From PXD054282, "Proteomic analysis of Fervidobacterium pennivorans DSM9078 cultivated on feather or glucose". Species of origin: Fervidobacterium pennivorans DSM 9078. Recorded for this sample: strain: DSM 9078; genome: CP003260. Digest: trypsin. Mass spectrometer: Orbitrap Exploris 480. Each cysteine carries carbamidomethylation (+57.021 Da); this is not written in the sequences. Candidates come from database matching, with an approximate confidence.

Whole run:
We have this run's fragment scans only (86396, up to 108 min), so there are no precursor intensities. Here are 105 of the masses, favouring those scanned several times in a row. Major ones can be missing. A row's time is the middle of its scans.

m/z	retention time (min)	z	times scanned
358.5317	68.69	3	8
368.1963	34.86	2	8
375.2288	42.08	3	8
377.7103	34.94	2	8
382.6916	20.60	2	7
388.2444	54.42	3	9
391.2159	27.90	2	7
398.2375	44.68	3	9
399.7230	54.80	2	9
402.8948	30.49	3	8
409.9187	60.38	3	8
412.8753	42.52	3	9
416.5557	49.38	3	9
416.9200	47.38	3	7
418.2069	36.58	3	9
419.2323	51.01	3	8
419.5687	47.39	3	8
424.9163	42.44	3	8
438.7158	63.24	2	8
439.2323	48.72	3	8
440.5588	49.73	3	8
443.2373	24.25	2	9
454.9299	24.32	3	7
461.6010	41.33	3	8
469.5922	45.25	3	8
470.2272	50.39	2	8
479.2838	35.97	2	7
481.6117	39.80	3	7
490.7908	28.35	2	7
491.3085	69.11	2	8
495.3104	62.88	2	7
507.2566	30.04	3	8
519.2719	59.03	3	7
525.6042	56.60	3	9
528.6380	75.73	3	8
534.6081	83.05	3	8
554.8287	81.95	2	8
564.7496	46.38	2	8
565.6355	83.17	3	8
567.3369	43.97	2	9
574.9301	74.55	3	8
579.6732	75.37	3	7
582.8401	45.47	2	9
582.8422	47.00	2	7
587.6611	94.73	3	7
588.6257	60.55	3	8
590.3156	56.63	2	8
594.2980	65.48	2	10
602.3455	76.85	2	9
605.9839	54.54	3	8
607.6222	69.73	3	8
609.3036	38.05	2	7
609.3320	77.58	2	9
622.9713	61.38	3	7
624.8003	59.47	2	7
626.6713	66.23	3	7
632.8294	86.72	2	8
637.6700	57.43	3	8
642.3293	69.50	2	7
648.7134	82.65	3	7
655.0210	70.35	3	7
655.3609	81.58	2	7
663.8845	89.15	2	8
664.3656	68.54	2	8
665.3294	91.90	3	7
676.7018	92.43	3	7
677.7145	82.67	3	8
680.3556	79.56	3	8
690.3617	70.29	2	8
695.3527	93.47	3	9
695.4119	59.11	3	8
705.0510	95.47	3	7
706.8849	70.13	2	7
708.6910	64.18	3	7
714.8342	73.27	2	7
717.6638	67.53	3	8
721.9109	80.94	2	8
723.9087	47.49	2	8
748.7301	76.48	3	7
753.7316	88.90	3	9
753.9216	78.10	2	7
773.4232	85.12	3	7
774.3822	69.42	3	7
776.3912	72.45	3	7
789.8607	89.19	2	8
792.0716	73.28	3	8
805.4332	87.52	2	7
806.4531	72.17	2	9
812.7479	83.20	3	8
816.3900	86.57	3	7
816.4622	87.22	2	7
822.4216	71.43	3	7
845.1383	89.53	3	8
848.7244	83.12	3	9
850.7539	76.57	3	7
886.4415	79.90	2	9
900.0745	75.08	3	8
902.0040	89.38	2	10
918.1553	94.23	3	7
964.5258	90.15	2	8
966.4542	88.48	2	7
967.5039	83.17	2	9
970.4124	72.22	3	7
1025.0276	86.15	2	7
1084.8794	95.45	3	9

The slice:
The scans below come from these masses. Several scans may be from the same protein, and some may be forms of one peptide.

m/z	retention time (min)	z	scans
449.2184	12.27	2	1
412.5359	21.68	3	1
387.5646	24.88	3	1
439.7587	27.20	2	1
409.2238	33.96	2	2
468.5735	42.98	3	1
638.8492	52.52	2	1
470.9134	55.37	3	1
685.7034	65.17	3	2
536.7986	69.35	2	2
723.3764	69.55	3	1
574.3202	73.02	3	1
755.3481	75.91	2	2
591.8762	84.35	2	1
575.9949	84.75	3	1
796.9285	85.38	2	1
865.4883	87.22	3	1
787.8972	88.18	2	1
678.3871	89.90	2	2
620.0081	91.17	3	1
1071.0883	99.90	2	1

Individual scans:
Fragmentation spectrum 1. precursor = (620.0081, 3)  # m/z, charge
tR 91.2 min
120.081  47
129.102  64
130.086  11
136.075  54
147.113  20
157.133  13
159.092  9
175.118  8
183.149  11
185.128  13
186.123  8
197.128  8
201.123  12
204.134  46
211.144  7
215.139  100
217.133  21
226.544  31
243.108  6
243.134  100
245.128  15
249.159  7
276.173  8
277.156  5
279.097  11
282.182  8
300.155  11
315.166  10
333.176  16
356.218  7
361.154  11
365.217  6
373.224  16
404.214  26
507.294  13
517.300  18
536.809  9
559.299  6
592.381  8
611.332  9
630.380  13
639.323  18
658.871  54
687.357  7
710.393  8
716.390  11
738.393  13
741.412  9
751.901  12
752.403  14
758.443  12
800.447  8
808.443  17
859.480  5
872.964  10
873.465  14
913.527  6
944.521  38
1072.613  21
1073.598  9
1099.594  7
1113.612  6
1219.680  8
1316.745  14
What each peak is:
mz,ion
147.113,y1
204.134,y2
333.176,y3
404.214,y4
517.300,y5
630.380,y6
758.443,y7
944.521,y8
1072.613,y9
536.809,y9^2
1219.680,y10
1316.745,y11
658.871,y11^2
716.390,y12^2
751.901,y13^2
808.443,y14^2
872.964,y15^2
243.134,b2
356.218,b3
129.102,y1-18
130.086,y1-17
186.123,y2-18
315.166,y3-18
741.412,y7-17
215.139,a2
157.133,int IA-28
185.128,int IA
217.133,int PF-28
245.128,int PF
276.173,int FK
300.155,int IAD
373.224,int PFK
559.299,int PFKW
687.357,int PFKWQ
800.447,int PFKWQL
120.081,Imm-F
159.092,Imm-W
752.403,y13^2 isotope
873.465,y15^2 isotope
Top candidate: IEIADPFKWQLLAEGK [near certain, 99%]

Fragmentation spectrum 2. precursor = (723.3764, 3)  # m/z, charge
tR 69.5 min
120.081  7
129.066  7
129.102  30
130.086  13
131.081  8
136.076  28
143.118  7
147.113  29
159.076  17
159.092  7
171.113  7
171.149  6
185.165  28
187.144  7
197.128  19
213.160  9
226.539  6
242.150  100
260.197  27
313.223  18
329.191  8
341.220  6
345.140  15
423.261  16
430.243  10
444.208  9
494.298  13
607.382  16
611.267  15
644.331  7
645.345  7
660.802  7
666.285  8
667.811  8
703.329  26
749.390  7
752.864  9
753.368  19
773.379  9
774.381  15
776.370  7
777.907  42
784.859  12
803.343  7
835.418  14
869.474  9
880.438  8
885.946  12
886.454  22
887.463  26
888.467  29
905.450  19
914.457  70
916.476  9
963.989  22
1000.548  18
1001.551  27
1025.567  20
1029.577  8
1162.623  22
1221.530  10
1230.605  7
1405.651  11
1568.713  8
What each peak is:
mz,ion
147.113,y1
260.197,y2
423.261,y3
494.298,y4
607.382,y5
869.474,y7
1025.567,y9
1162.623,y10
749.390,y13^2
777.907,y14^2
835.418,y15^2
885.946,y16^2
914.457,y17^2
963.989,y18^2
129.066,b2
242.150,b3
341.220,b4
129.102,y1-18
130.086,y1-17
905.450,y17-18^2
313.223,a4
131.081,int GT-28
143.118,int GL-28
159.076,int GT
171.113,int GL
185.165,int LV-28
213.160,int LV
120.081,Imm-F
136.076,Imm-Y
886.454,y16^2 isotope
Top candidate: AGLVGTDGPTHHGVFDIAYLK [near certain, 99%]

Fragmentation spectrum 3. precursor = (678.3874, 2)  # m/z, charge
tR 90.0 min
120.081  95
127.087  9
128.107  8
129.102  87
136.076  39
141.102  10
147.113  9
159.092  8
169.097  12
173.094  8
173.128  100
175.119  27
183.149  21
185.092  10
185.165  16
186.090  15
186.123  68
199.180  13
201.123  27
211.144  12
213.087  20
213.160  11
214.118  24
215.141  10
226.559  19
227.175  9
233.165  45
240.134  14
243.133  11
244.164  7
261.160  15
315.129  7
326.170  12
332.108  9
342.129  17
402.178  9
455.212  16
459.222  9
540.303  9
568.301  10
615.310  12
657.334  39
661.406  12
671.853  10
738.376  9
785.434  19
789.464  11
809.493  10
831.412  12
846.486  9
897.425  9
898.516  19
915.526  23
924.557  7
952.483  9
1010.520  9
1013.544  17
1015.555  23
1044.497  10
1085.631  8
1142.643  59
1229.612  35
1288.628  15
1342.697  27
What each peak is:
mz,ion
175.119,y1
915.526,y8
1085.631,y10
1142.643,y11
214.118,b2
738.376,b8-17
186.123,a2
Top candidate: NVGGLSQVLEALR [very likely, 90%]

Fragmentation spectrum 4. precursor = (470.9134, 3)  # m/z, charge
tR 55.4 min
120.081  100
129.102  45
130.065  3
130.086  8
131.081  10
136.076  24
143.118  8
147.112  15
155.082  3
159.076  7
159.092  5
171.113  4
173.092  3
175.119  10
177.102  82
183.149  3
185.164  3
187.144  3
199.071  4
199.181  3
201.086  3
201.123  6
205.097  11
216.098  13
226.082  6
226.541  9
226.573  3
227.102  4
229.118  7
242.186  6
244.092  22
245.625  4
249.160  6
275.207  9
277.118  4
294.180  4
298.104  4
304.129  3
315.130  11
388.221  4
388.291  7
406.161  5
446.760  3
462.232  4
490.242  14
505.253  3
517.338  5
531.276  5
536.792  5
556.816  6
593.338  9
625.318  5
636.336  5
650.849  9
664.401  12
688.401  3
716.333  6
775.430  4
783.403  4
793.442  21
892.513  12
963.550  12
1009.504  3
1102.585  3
What each peak is:
mz,ion
147.112,y1
275.207,y2
388.291,y3
517.338,y4
664.401,y5
793.442,y6
892.513,y7
446.760,y7^2
963.550,y8
205.097,b2
129.102,y1-18
130.086,y1-17
775.430,y6-18
388.221,y6-18^2
177.102,a2
143.118,int AV-28
171.113,int AV
173.092,int EA-28
201.086,int EA
201.123,int VE-28
216.098,int NE-28
226.082,int NE-18
229.118,int VE
242.186,int LK
244.092,int NE
277.118,int EF
315.130,int NEA
406.161,int EFE
120.081,Imm-F
Top candidate: GFNEAVEFELKK [near certain, 99%]

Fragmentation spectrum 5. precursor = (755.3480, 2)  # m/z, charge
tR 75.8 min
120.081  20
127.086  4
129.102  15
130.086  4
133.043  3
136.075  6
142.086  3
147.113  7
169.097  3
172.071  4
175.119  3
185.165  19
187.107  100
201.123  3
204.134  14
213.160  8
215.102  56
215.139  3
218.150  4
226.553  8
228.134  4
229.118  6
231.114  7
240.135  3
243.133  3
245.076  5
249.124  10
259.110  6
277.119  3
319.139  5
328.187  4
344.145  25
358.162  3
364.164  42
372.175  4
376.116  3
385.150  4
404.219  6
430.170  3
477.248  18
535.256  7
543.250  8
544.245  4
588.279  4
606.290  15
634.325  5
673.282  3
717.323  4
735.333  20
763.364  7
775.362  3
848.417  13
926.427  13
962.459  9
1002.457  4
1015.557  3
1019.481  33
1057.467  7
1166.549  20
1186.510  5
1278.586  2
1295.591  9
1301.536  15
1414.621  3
What each peak is:
mz,ion
147.113,y1
204.134,y2
364.164,y3
477.248,y4
606.290,y5
735.333,y6
848.417,y7
962.459,y8
1019.481,y9
1166.549,y10
1295.591,y11
215.102,b2
344.145,b3
775.362,b7
129.102,y1-18
130.086,y1-17
588.279,y5-18
717.323,y6-18
1002.457,y9-17
187.107,a2
172.071,int GN
201.123,int VE-28
215.139,int LE-28
228.134,int NL
229.118,int VE
243.133,int LE
249.124,int EF-28
277.119,int EF
319.139,int FGN
372.175,int LEE
120.081,Imm-F
133.043,Imm-C(cam)
Top candidate: DVEFGNLEEICGK [near certain, 99%]

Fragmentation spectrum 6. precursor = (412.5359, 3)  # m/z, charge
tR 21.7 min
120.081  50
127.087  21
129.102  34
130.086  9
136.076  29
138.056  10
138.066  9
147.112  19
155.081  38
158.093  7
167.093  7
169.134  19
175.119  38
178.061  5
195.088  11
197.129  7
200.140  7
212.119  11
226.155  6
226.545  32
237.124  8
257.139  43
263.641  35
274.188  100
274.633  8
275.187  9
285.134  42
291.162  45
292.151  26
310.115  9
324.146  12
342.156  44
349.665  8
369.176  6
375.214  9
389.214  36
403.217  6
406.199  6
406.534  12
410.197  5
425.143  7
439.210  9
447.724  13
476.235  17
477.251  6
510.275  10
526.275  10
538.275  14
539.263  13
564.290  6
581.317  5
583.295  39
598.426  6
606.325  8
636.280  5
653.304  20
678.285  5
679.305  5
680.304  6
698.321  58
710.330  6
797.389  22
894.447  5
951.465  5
What each peak is:
mz,ion
175.119,y1
274.188,y2
389.214,y3
526.275,y4
263.641,y4^2
583.295,y5
292.151,y5^2
698.321,y6
349.665,y6^2
797.389,y7
894.447,y8
447.724,y8^2
951.465,y9
476.235,y9^2
285.134,b2
342.156,b3
439.210,b4
538.275,b5
653.304,b6
710.330,b7
158.093,y1-17
324.146,b3-18
257.139,a2
406.534,prec-18^3
127.087,int GP-28
155.081,int GP
167.093,int GH-28
169.134,int PV-28
195.088,int GH
197.129,int PV
310.115,int DGH
369.176,int GPVD
425.143,int DGHD
120.081,Imm-F
Top candidate: HFGPVDGHDVR [near certain, 99%]

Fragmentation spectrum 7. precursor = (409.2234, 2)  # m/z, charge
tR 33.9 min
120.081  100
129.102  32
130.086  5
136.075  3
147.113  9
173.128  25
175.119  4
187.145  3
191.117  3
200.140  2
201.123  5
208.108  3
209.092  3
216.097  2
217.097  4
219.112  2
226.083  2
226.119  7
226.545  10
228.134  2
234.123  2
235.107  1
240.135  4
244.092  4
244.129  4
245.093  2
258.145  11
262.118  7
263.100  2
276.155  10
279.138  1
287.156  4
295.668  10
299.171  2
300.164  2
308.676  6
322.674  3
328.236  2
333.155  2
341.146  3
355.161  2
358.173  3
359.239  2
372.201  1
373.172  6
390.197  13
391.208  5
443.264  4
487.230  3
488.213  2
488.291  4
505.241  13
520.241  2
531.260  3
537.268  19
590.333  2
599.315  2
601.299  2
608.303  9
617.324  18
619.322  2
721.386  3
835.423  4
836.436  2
What each peak is:
mz,ion
175.119,y1
359.239,y3
617.324,y5
201.123,b2
599.315,y5-18
300.164,y5-18^2
173.128,a2
Top candidate: SLEEALR [likely, 75%]
Another precursor seems to contribute: FDKNLAFNEK (3+, m/z 409.21): y1 147.113, b2 263.100, y2 276.155, y3 390.197, b4 505.241, y4 537.268, y5 608.303, y6 721.386

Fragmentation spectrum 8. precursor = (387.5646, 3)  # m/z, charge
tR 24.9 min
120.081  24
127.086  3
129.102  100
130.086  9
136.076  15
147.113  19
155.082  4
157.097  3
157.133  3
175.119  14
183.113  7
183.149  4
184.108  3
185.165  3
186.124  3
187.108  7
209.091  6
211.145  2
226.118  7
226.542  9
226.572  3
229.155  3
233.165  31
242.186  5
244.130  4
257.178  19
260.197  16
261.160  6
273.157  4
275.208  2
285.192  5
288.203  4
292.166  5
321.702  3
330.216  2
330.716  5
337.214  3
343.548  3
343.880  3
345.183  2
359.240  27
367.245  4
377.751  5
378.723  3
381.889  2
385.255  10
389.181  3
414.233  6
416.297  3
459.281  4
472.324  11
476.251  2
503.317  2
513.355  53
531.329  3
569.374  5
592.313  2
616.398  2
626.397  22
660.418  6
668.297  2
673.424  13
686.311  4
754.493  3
What each peak is:
mz,ion
175.119,y1
288.203,y2
359.240,y3
472.324,y4
569.374,y5
285.192,y5^2
626.397,y6
754.493,y7
377.751,y7^2
459.281,y8^2
244.130,b2
592.313,b5
345.183,b6^2
226.118,b2-18
389.181,b3-18
381.889,prec-17^3
136.076,Imm-Y
Top candidate: DKYKGPIAIR [near certain, 99%]

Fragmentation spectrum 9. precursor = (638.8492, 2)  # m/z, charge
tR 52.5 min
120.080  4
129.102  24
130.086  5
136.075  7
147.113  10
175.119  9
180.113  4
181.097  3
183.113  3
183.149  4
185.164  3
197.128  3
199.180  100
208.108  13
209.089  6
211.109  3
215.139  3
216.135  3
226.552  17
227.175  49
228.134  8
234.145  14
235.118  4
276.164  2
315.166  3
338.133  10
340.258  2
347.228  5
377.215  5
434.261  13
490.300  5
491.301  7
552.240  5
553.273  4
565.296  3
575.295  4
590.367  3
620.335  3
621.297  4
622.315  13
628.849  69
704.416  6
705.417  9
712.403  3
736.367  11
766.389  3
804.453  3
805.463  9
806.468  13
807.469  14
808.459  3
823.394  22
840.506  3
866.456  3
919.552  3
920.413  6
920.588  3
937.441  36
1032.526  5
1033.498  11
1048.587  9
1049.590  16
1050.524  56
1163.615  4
What each peak is:
mz,ion
147.113,y1
234.145,y2
347.228,y3
434.261,y4
565.296,y5
622.315,y6
736.367,y7
823.394,y8
937.441,y9
1050.524,y10
1163.615,y11
227.175,b2
340.258,b3
712.403,b7
129.102,y1-18
130.086,y1-17
216.135,y2-18
920.413,y9-17
1033.498,y10-17
199.180,a2
228.134,int LN
315.166,int LNS
Top candidate: IILNSNGMSISK [near certain, 99%]

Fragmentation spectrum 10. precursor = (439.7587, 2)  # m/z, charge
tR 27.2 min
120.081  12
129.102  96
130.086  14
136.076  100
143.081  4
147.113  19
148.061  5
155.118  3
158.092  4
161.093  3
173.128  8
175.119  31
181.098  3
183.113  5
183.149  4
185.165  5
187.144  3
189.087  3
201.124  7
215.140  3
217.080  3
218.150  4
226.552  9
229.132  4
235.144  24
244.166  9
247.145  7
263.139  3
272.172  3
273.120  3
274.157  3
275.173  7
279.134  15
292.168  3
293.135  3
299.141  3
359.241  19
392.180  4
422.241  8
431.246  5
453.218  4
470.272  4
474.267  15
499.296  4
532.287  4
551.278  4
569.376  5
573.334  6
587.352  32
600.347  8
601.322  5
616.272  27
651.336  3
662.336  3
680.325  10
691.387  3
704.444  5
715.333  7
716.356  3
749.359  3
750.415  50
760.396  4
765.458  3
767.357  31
What each peak is:
mz,ion
175.119,y1
359.241,y3
474.267,y4
587.352,y5
750.415,y6
292.168,b2
158.092,y1-17
229.132,y2-17
274.157,b2-18
431.246,prec-17^2
392.180,int YLD
136.076,Imm-Y
Top candidate: KYLDIAR [near certain, 99%]

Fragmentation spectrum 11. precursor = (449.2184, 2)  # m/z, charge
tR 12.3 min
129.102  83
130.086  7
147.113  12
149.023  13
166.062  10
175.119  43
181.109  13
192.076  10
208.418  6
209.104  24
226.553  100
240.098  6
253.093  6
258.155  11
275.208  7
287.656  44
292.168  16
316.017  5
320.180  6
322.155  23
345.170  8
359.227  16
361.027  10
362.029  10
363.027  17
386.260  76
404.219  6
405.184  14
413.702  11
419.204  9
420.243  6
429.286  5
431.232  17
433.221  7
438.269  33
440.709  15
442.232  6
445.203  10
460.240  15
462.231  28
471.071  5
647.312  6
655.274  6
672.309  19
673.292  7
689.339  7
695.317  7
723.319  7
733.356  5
What each peak is: none made
Top candidate: not identified

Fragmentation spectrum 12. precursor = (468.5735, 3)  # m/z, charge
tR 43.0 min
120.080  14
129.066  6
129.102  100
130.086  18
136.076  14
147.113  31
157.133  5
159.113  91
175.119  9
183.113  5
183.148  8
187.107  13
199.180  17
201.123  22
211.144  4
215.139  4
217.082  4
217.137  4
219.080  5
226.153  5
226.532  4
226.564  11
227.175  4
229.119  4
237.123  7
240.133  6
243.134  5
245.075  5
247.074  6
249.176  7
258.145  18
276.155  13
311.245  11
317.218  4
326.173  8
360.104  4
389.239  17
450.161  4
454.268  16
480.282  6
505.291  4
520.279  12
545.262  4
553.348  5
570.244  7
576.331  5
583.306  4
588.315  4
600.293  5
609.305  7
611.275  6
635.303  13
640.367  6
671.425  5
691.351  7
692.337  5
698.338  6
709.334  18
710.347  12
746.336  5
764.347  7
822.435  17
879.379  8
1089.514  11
What each peak is:
mz,ion
147.113,y1
276.155,y2
389.239,y3
520.279,y4
635.303,y5
764.347,y6
879.379,y7
1089.514,y9
545.262,y9^2
609.305,y10^2
187.107,b2
640.367,b6
129.102,y1-18
130.086,y1-17
258.145,y2-18
746.336,y6-18
159.113,a2
326.173,int PLD
360.104,int DED
454.268,int KPLD
570.244,int PLDED
Top candidate: SVKPLDEDMLEK [near certain, 99%]

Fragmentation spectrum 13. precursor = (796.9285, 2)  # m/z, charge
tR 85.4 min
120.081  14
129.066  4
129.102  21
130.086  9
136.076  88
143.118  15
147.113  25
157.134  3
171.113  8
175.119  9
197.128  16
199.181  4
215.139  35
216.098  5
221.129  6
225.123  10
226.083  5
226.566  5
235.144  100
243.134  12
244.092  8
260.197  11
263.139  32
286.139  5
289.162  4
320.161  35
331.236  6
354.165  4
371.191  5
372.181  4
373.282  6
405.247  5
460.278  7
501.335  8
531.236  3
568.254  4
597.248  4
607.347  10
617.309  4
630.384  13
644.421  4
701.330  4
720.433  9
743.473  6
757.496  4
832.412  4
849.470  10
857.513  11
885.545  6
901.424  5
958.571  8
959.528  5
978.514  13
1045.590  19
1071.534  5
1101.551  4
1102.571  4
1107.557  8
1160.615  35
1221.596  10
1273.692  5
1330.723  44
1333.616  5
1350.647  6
What each peak is:
mz,ion
147.113,y1
260.197,y2
373.282,y3
501.335,y4
630.384,y5
743.473,y6
857.513,y7
1045.590,y9
1160.615,y10
1273.692,y11
1330.723,y12
263.139,b2
320.161,b3
129.102,y1-18
130.086,y1-17
235.144,a2
143.118,int GL-28
171.113,int GL
216.098,int TN
286.139,int GLD
371.191,int IEQ
136.076,Imm-Y
Top candidate: YVGLDSTNIEQLIK [near certain, 99%]
Another precursor seems to contribute: ELENEEELFEALK (2+, m/z 796.89): b2 243.134, y3 331.236, y4 460.278, y5 607.347, y6 720.433, y7 849.470, y8 978.514, y9 1107.557, y10 1221.596, y11 1350.647

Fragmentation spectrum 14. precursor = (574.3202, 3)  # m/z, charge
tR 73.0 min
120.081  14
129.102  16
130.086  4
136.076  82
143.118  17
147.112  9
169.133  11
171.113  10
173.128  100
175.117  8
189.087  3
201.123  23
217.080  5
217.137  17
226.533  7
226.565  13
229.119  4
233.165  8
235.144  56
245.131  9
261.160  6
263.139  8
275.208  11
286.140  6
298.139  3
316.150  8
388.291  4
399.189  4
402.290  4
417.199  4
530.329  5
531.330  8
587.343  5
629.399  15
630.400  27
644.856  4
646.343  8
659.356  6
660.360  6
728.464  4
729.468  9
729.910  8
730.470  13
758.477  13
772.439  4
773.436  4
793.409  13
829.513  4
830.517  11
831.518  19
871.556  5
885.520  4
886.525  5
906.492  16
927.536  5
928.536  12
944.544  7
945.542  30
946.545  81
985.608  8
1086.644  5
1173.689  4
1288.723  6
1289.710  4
Compared with scan 13, this peptide measures about 128.10 Da heavier. The peaks in common include that scan's b2 and y1. Shifted by that mass: that scan's y2 to 388.291 (y3 here), y5 to 758.477 (y6 here), y6 to 871.556 (y7 here), y7 to 985.608 (y8 here), y9 to 1173.689 (y10 here).
What each peak is:
mz,ion
147.112,y1
275.208,y2
388.291,y3
758.477,y6
871.556,y7
985.608,y8
1086.644,y9
1173.689,y10
587.343,y10^2
1288.723,y11
644.856,y11^2
729.910,y13^2
263.139,b2
129.102,y1-18
130.086,y1-17
245.131,b2-18
235.144,a2
286.140,int GLD
136.076,Imm-Y
Top candidate: YVGLDSTNIEQLIKK [near certain, 99%]
Another precursor seems to contribute: SIDTVVEIIR (2+, m/z 572.83): y1 175.117, b2 201.123, b3 316.150, b4 417.199, y4 530.329, y5 629.399, y6 728.464, y7 829.513, y8 944.544

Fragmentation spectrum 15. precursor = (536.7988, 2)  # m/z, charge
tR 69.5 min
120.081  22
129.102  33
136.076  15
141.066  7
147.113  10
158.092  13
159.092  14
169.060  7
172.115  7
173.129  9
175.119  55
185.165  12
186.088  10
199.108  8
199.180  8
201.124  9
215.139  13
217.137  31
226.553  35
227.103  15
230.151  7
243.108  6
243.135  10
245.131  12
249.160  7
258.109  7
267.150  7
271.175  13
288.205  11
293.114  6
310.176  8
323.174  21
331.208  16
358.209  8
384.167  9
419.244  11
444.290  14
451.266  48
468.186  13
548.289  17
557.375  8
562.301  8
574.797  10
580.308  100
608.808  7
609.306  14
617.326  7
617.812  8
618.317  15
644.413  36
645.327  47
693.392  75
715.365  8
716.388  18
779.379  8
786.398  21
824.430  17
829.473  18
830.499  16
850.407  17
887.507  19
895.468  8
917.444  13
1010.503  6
What each peak is:
mz,ion
175.119,y1
331.208,y3
444.290,y4
557.375,y5
644.413,y6
830.499,y7
887.507,y8
186.088,b2
243.108,b3
169.060,b2-17
158.092,a2
159.092,Imm-W
Top candidate: ANGWSLIGVR [near certain, 99%]
Another precursor seems to contribute: TKQEIDAMIEYIR (3+, m/z 537.28): b2 230.151, y2 288.205, b3 358.209, y3 451.266, y4 580.308, y5 693.392, b6 715.365, b7 786.398, y6 824.430, y7 895.468

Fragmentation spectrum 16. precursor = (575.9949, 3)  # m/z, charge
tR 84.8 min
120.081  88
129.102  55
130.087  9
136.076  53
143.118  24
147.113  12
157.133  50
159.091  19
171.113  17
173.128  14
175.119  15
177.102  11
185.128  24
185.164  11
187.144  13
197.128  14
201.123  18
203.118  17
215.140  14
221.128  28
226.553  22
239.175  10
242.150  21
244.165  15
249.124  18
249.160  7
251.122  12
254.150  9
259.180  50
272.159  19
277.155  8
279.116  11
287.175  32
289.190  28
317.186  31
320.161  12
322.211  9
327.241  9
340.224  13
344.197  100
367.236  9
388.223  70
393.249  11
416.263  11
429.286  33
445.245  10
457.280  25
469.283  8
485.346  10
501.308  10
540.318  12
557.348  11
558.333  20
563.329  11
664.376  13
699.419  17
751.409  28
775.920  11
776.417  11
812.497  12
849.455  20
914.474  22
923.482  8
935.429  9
What each peak is:
mz,ion
175.119,y1
416.263,y3
563.329,y4
664.376,y5
751.409,y6
914.474,y7
699.419,b7
812.497,b8
177.102,a2
367.236,int PVVA
120.081,Imm-F
136.076,Imm-Y
Top candidate: GFKPVVAIYSTFLQR [very likely, 95%]

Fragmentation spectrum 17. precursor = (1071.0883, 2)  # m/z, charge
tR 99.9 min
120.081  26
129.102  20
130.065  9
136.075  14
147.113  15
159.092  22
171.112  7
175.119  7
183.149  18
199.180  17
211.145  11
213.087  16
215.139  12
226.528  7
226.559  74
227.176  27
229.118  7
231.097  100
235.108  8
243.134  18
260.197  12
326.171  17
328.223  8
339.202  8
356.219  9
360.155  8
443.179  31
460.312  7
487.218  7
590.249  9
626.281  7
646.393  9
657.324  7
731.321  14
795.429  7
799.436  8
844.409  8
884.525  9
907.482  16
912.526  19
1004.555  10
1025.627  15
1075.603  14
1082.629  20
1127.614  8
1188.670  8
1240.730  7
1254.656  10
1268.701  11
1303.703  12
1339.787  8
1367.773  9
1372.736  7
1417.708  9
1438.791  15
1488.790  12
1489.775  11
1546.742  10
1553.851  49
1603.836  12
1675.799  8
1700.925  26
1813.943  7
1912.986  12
What each peak is:
mz,ion
147.113,y1
260.197,y2
460.312,y4
646.393,y5
1004.555,y8
1075.603,y9
1188.670,y10
1303.703,y11
1488.790,y13
1603.836,y14
1813.943,y16
907.482,y16^2
227.176,b2
328.223,b3
129.102,y1-18
199.180,a2
326.171,int PLD
626.281,int PLDGQD
159.092,Imm-W
Top candidate: ILTPLDGQDLANMLWTVLK [near certain, 99%]

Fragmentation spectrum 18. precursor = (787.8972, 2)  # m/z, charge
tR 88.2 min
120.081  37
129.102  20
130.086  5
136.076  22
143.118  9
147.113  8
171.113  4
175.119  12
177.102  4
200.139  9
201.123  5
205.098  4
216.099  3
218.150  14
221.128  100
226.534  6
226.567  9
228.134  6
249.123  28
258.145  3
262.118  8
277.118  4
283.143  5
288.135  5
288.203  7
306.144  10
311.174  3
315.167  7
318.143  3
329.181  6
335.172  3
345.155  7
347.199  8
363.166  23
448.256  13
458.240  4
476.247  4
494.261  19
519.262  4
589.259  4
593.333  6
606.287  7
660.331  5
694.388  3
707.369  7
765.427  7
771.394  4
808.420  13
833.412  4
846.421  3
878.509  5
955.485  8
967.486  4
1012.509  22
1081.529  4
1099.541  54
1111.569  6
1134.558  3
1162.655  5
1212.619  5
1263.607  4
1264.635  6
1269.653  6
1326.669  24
What each peak is:
mz,ion
147.113,y1
218.150,y2
494.261,y4
593.333,y5
707.369,y6
808.420,y7
955.485,y8
1012.509,y9
1099.541,y10
1212.619,y11
1269.653,y12
1326.669,y13
249.123,b2
306.144,b3
363.166,b4
476.247,b5
1081.529,b11
129.102,y1-18
130.086,y1-17
200.139,y2-18
201.123,y2-17
329.181,y3-18
288.135,b3-18
345.155,b4-18
458.240,b5-18
221.128,a2
335.172,a4
448.256,a5
143.118,int GI-28
171.113,int GI
177.102,int FG-28
205.098,int FG
216.099,int TN
228.134,int GGI
258.145,int GIS
262.118,int FGG
277.118,int FE
315.167,int TNV
120.081,Imm-F
Top candidate: TFGGISGFTNVFEAK [very likely, 85%]; or TFGGLSGFTNVFEAK [long shot, 15%]
I/L variants: identical fragment masses.

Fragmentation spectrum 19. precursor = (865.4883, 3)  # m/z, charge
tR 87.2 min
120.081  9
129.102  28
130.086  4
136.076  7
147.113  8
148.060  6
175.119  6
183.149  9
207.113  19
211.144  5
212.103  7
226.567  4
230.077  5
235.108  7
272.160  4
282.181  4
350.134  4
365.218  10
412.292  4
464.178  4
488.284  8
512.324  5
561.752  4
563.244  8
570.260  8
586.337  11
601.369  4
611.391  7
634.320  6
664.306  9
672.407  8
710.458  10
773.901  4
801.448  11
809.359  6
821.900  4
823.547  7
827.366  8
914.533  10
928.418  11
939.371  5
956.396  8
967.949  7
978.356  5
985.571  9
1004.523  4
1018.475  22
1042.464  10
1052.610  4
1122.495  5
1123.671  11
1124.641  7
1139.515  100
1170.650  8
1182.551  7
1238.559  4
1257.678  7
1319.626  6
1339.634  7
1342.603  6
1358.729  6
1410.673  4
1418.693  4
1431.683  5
What each peak is:
mz,ion
147.113,y1
488.284,y4
601.369,y5
672.407,y6
801.448,y7
914.533,y8
985.571,y9
1170.650,y11
1257.678,y12
1358.729,y13
512.324,b5
611.391,b6
710.458,b7
823.547,b8
1052.610,b11
129.102,y1-18
130.086,y1-17
230.077,int GDG
Top candidate: KANVVVVIGDGALTSGQALEALNQVK [near certain, 99%]

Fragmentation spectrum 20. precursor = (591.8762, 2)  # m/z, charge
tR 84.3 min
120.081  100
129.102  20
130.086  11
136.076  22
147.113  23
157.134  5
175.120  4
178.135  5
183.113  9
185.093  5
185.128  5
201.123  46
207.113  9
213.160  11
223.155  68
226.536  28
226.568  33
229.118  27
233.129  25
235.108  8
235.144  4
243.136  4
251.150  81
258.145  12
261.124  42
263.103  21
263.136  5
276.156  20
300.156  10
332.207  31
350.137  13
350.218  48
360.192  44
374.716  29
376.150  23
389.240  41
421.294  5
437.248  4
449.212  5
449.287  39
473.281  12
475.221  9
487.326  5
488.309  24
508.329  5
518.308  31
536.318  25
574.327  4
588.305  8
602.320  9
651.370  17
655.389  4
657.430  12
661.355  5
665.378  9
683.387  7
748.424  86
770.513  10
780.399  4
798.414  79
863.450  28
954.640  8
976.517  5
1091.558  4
What each peak is:
mz,ion
147.113,y1
487.326,y5
657.430,y7
770.513,y8
954.640,y10
229.118,b2
300.156,b3
129.102,y1-18
130.086,y1-17
201.123,a2
Top candidate: EVALLAVGVLAK [very likely, 90%]
Another precursor seems to contribute: HIVVSFDIDPYVLEK (3+, m/z 591.98): b2 251.150, y2 276.156, b3 350.218, y3 389.240, b4 449.287, y4 488.309, b5 536.318, y5 651.370, b6 683.387, y6 748.424, b7 798.414, y7 863.450, y9 1091.558

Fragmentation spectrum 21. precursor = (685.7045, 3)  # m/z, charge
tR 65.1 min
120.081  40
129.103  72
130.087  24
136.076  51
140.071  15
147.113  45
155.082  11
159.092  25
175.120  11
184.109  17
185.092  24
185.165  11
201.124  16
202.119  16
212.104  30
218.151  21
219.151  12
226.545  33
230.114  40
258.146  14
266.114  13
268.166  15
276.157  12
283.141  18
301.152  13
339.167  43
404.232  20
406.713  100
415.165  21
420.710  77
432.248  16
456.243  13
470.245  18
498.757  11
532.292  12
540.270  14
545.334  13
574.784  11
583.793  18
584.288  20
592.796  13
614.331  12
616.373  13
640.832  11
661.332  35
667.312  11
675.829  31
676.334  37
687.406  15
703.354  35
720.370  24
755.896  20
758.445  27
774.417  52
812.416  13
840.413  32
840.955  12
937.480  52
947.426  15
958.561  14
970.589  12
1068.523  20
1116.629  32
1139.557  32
What each peak is:
mz,ion
147.113,y1
276.157,y2
432.248,y4
545.334,y5
616.373,y6
687.406,y7
758.445,y8
958.561,y10
1116.629,y12
703.354,b7
840.413,b8
420.710,b8^2
470.245,b9^2
498.757,b10^2
592.796,b12^2
720.370,b15^2
755.896,b16^2
840.955,b18^2
129.103,y1-18
130.087,y1-17
258.146,y2-18
540.270,b11-18^2
583.793,b12-18^2
584.288,b12-17^2
640.832,b13-17^2
812.416,a8
120.081,Imm-F
Top candidate: VDRFGAGHVGTSIAAALGVEK [near certain, 99%]

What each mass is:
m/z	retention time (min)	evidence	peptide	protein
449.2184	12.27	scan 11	unknown	-
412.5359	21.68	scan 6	HFGPVDGHDVR	dxs
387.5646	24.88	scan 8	DKYKGPIAIR	dxs
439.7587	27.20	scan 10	KYLDIAR	dxs
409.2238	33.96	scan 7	SLEEALR (uncertain)	dxs, if the peptide is right
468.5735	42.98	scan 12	SVKPLDEDMLEK	dxs
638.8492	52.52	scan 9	IILNSNGMSISK	dxs
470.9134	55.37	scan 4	GFNEAVEFELKK	dxs
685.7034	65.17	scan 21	VDRFGAGHVGTSIAAALGVEK	dxs
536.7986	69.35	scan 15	ANGWSLIGVR	dxs
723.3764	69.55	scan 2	AGLVGTDGPTHHGVFDIAYLK	dxs
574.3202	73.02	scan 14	YVGLDSTNIEQLIKK	dxs
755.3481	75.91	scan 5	DVEFGNLEEICGK	dxs
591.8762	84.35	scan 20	EVALLAVGVLAK	dxs
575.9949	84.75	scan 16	GFKPVVAIYSTFLQR	dxs
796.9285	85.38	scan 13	YVGLDSTNIEQLIK	dxs
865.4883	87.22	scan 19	KANVVVVIGDGALTSGQALEALNQVK	dxs
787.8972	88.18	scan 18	TFGGISGFTNVFEAK	dxs
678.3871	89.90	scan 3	NVGGLSQVLEALR	dxs
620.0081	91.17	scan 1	IEIADPFKWQLLAEGK	dxs
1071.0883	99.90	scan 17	ILTPLDGQDLANMLWTVLK	dxs

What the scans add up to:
- Scans 1, 2, 3, 4, 5, 6, 8, 9, 10, 12, 13, 14, 15, 16, 17, 18, 19, 20 and 21: 19 peptides of 1-deoxy-D-xylulose-5-phosphate synthase (dxs, H9U9M2). These scans cover residues 98-133, 141-166, 174-198, 213-224, 246-256, 379-393, 416-436, 443-461, 464-473, 477-546 and 607-621 of its 629 residues. Scan 7 may belong here too.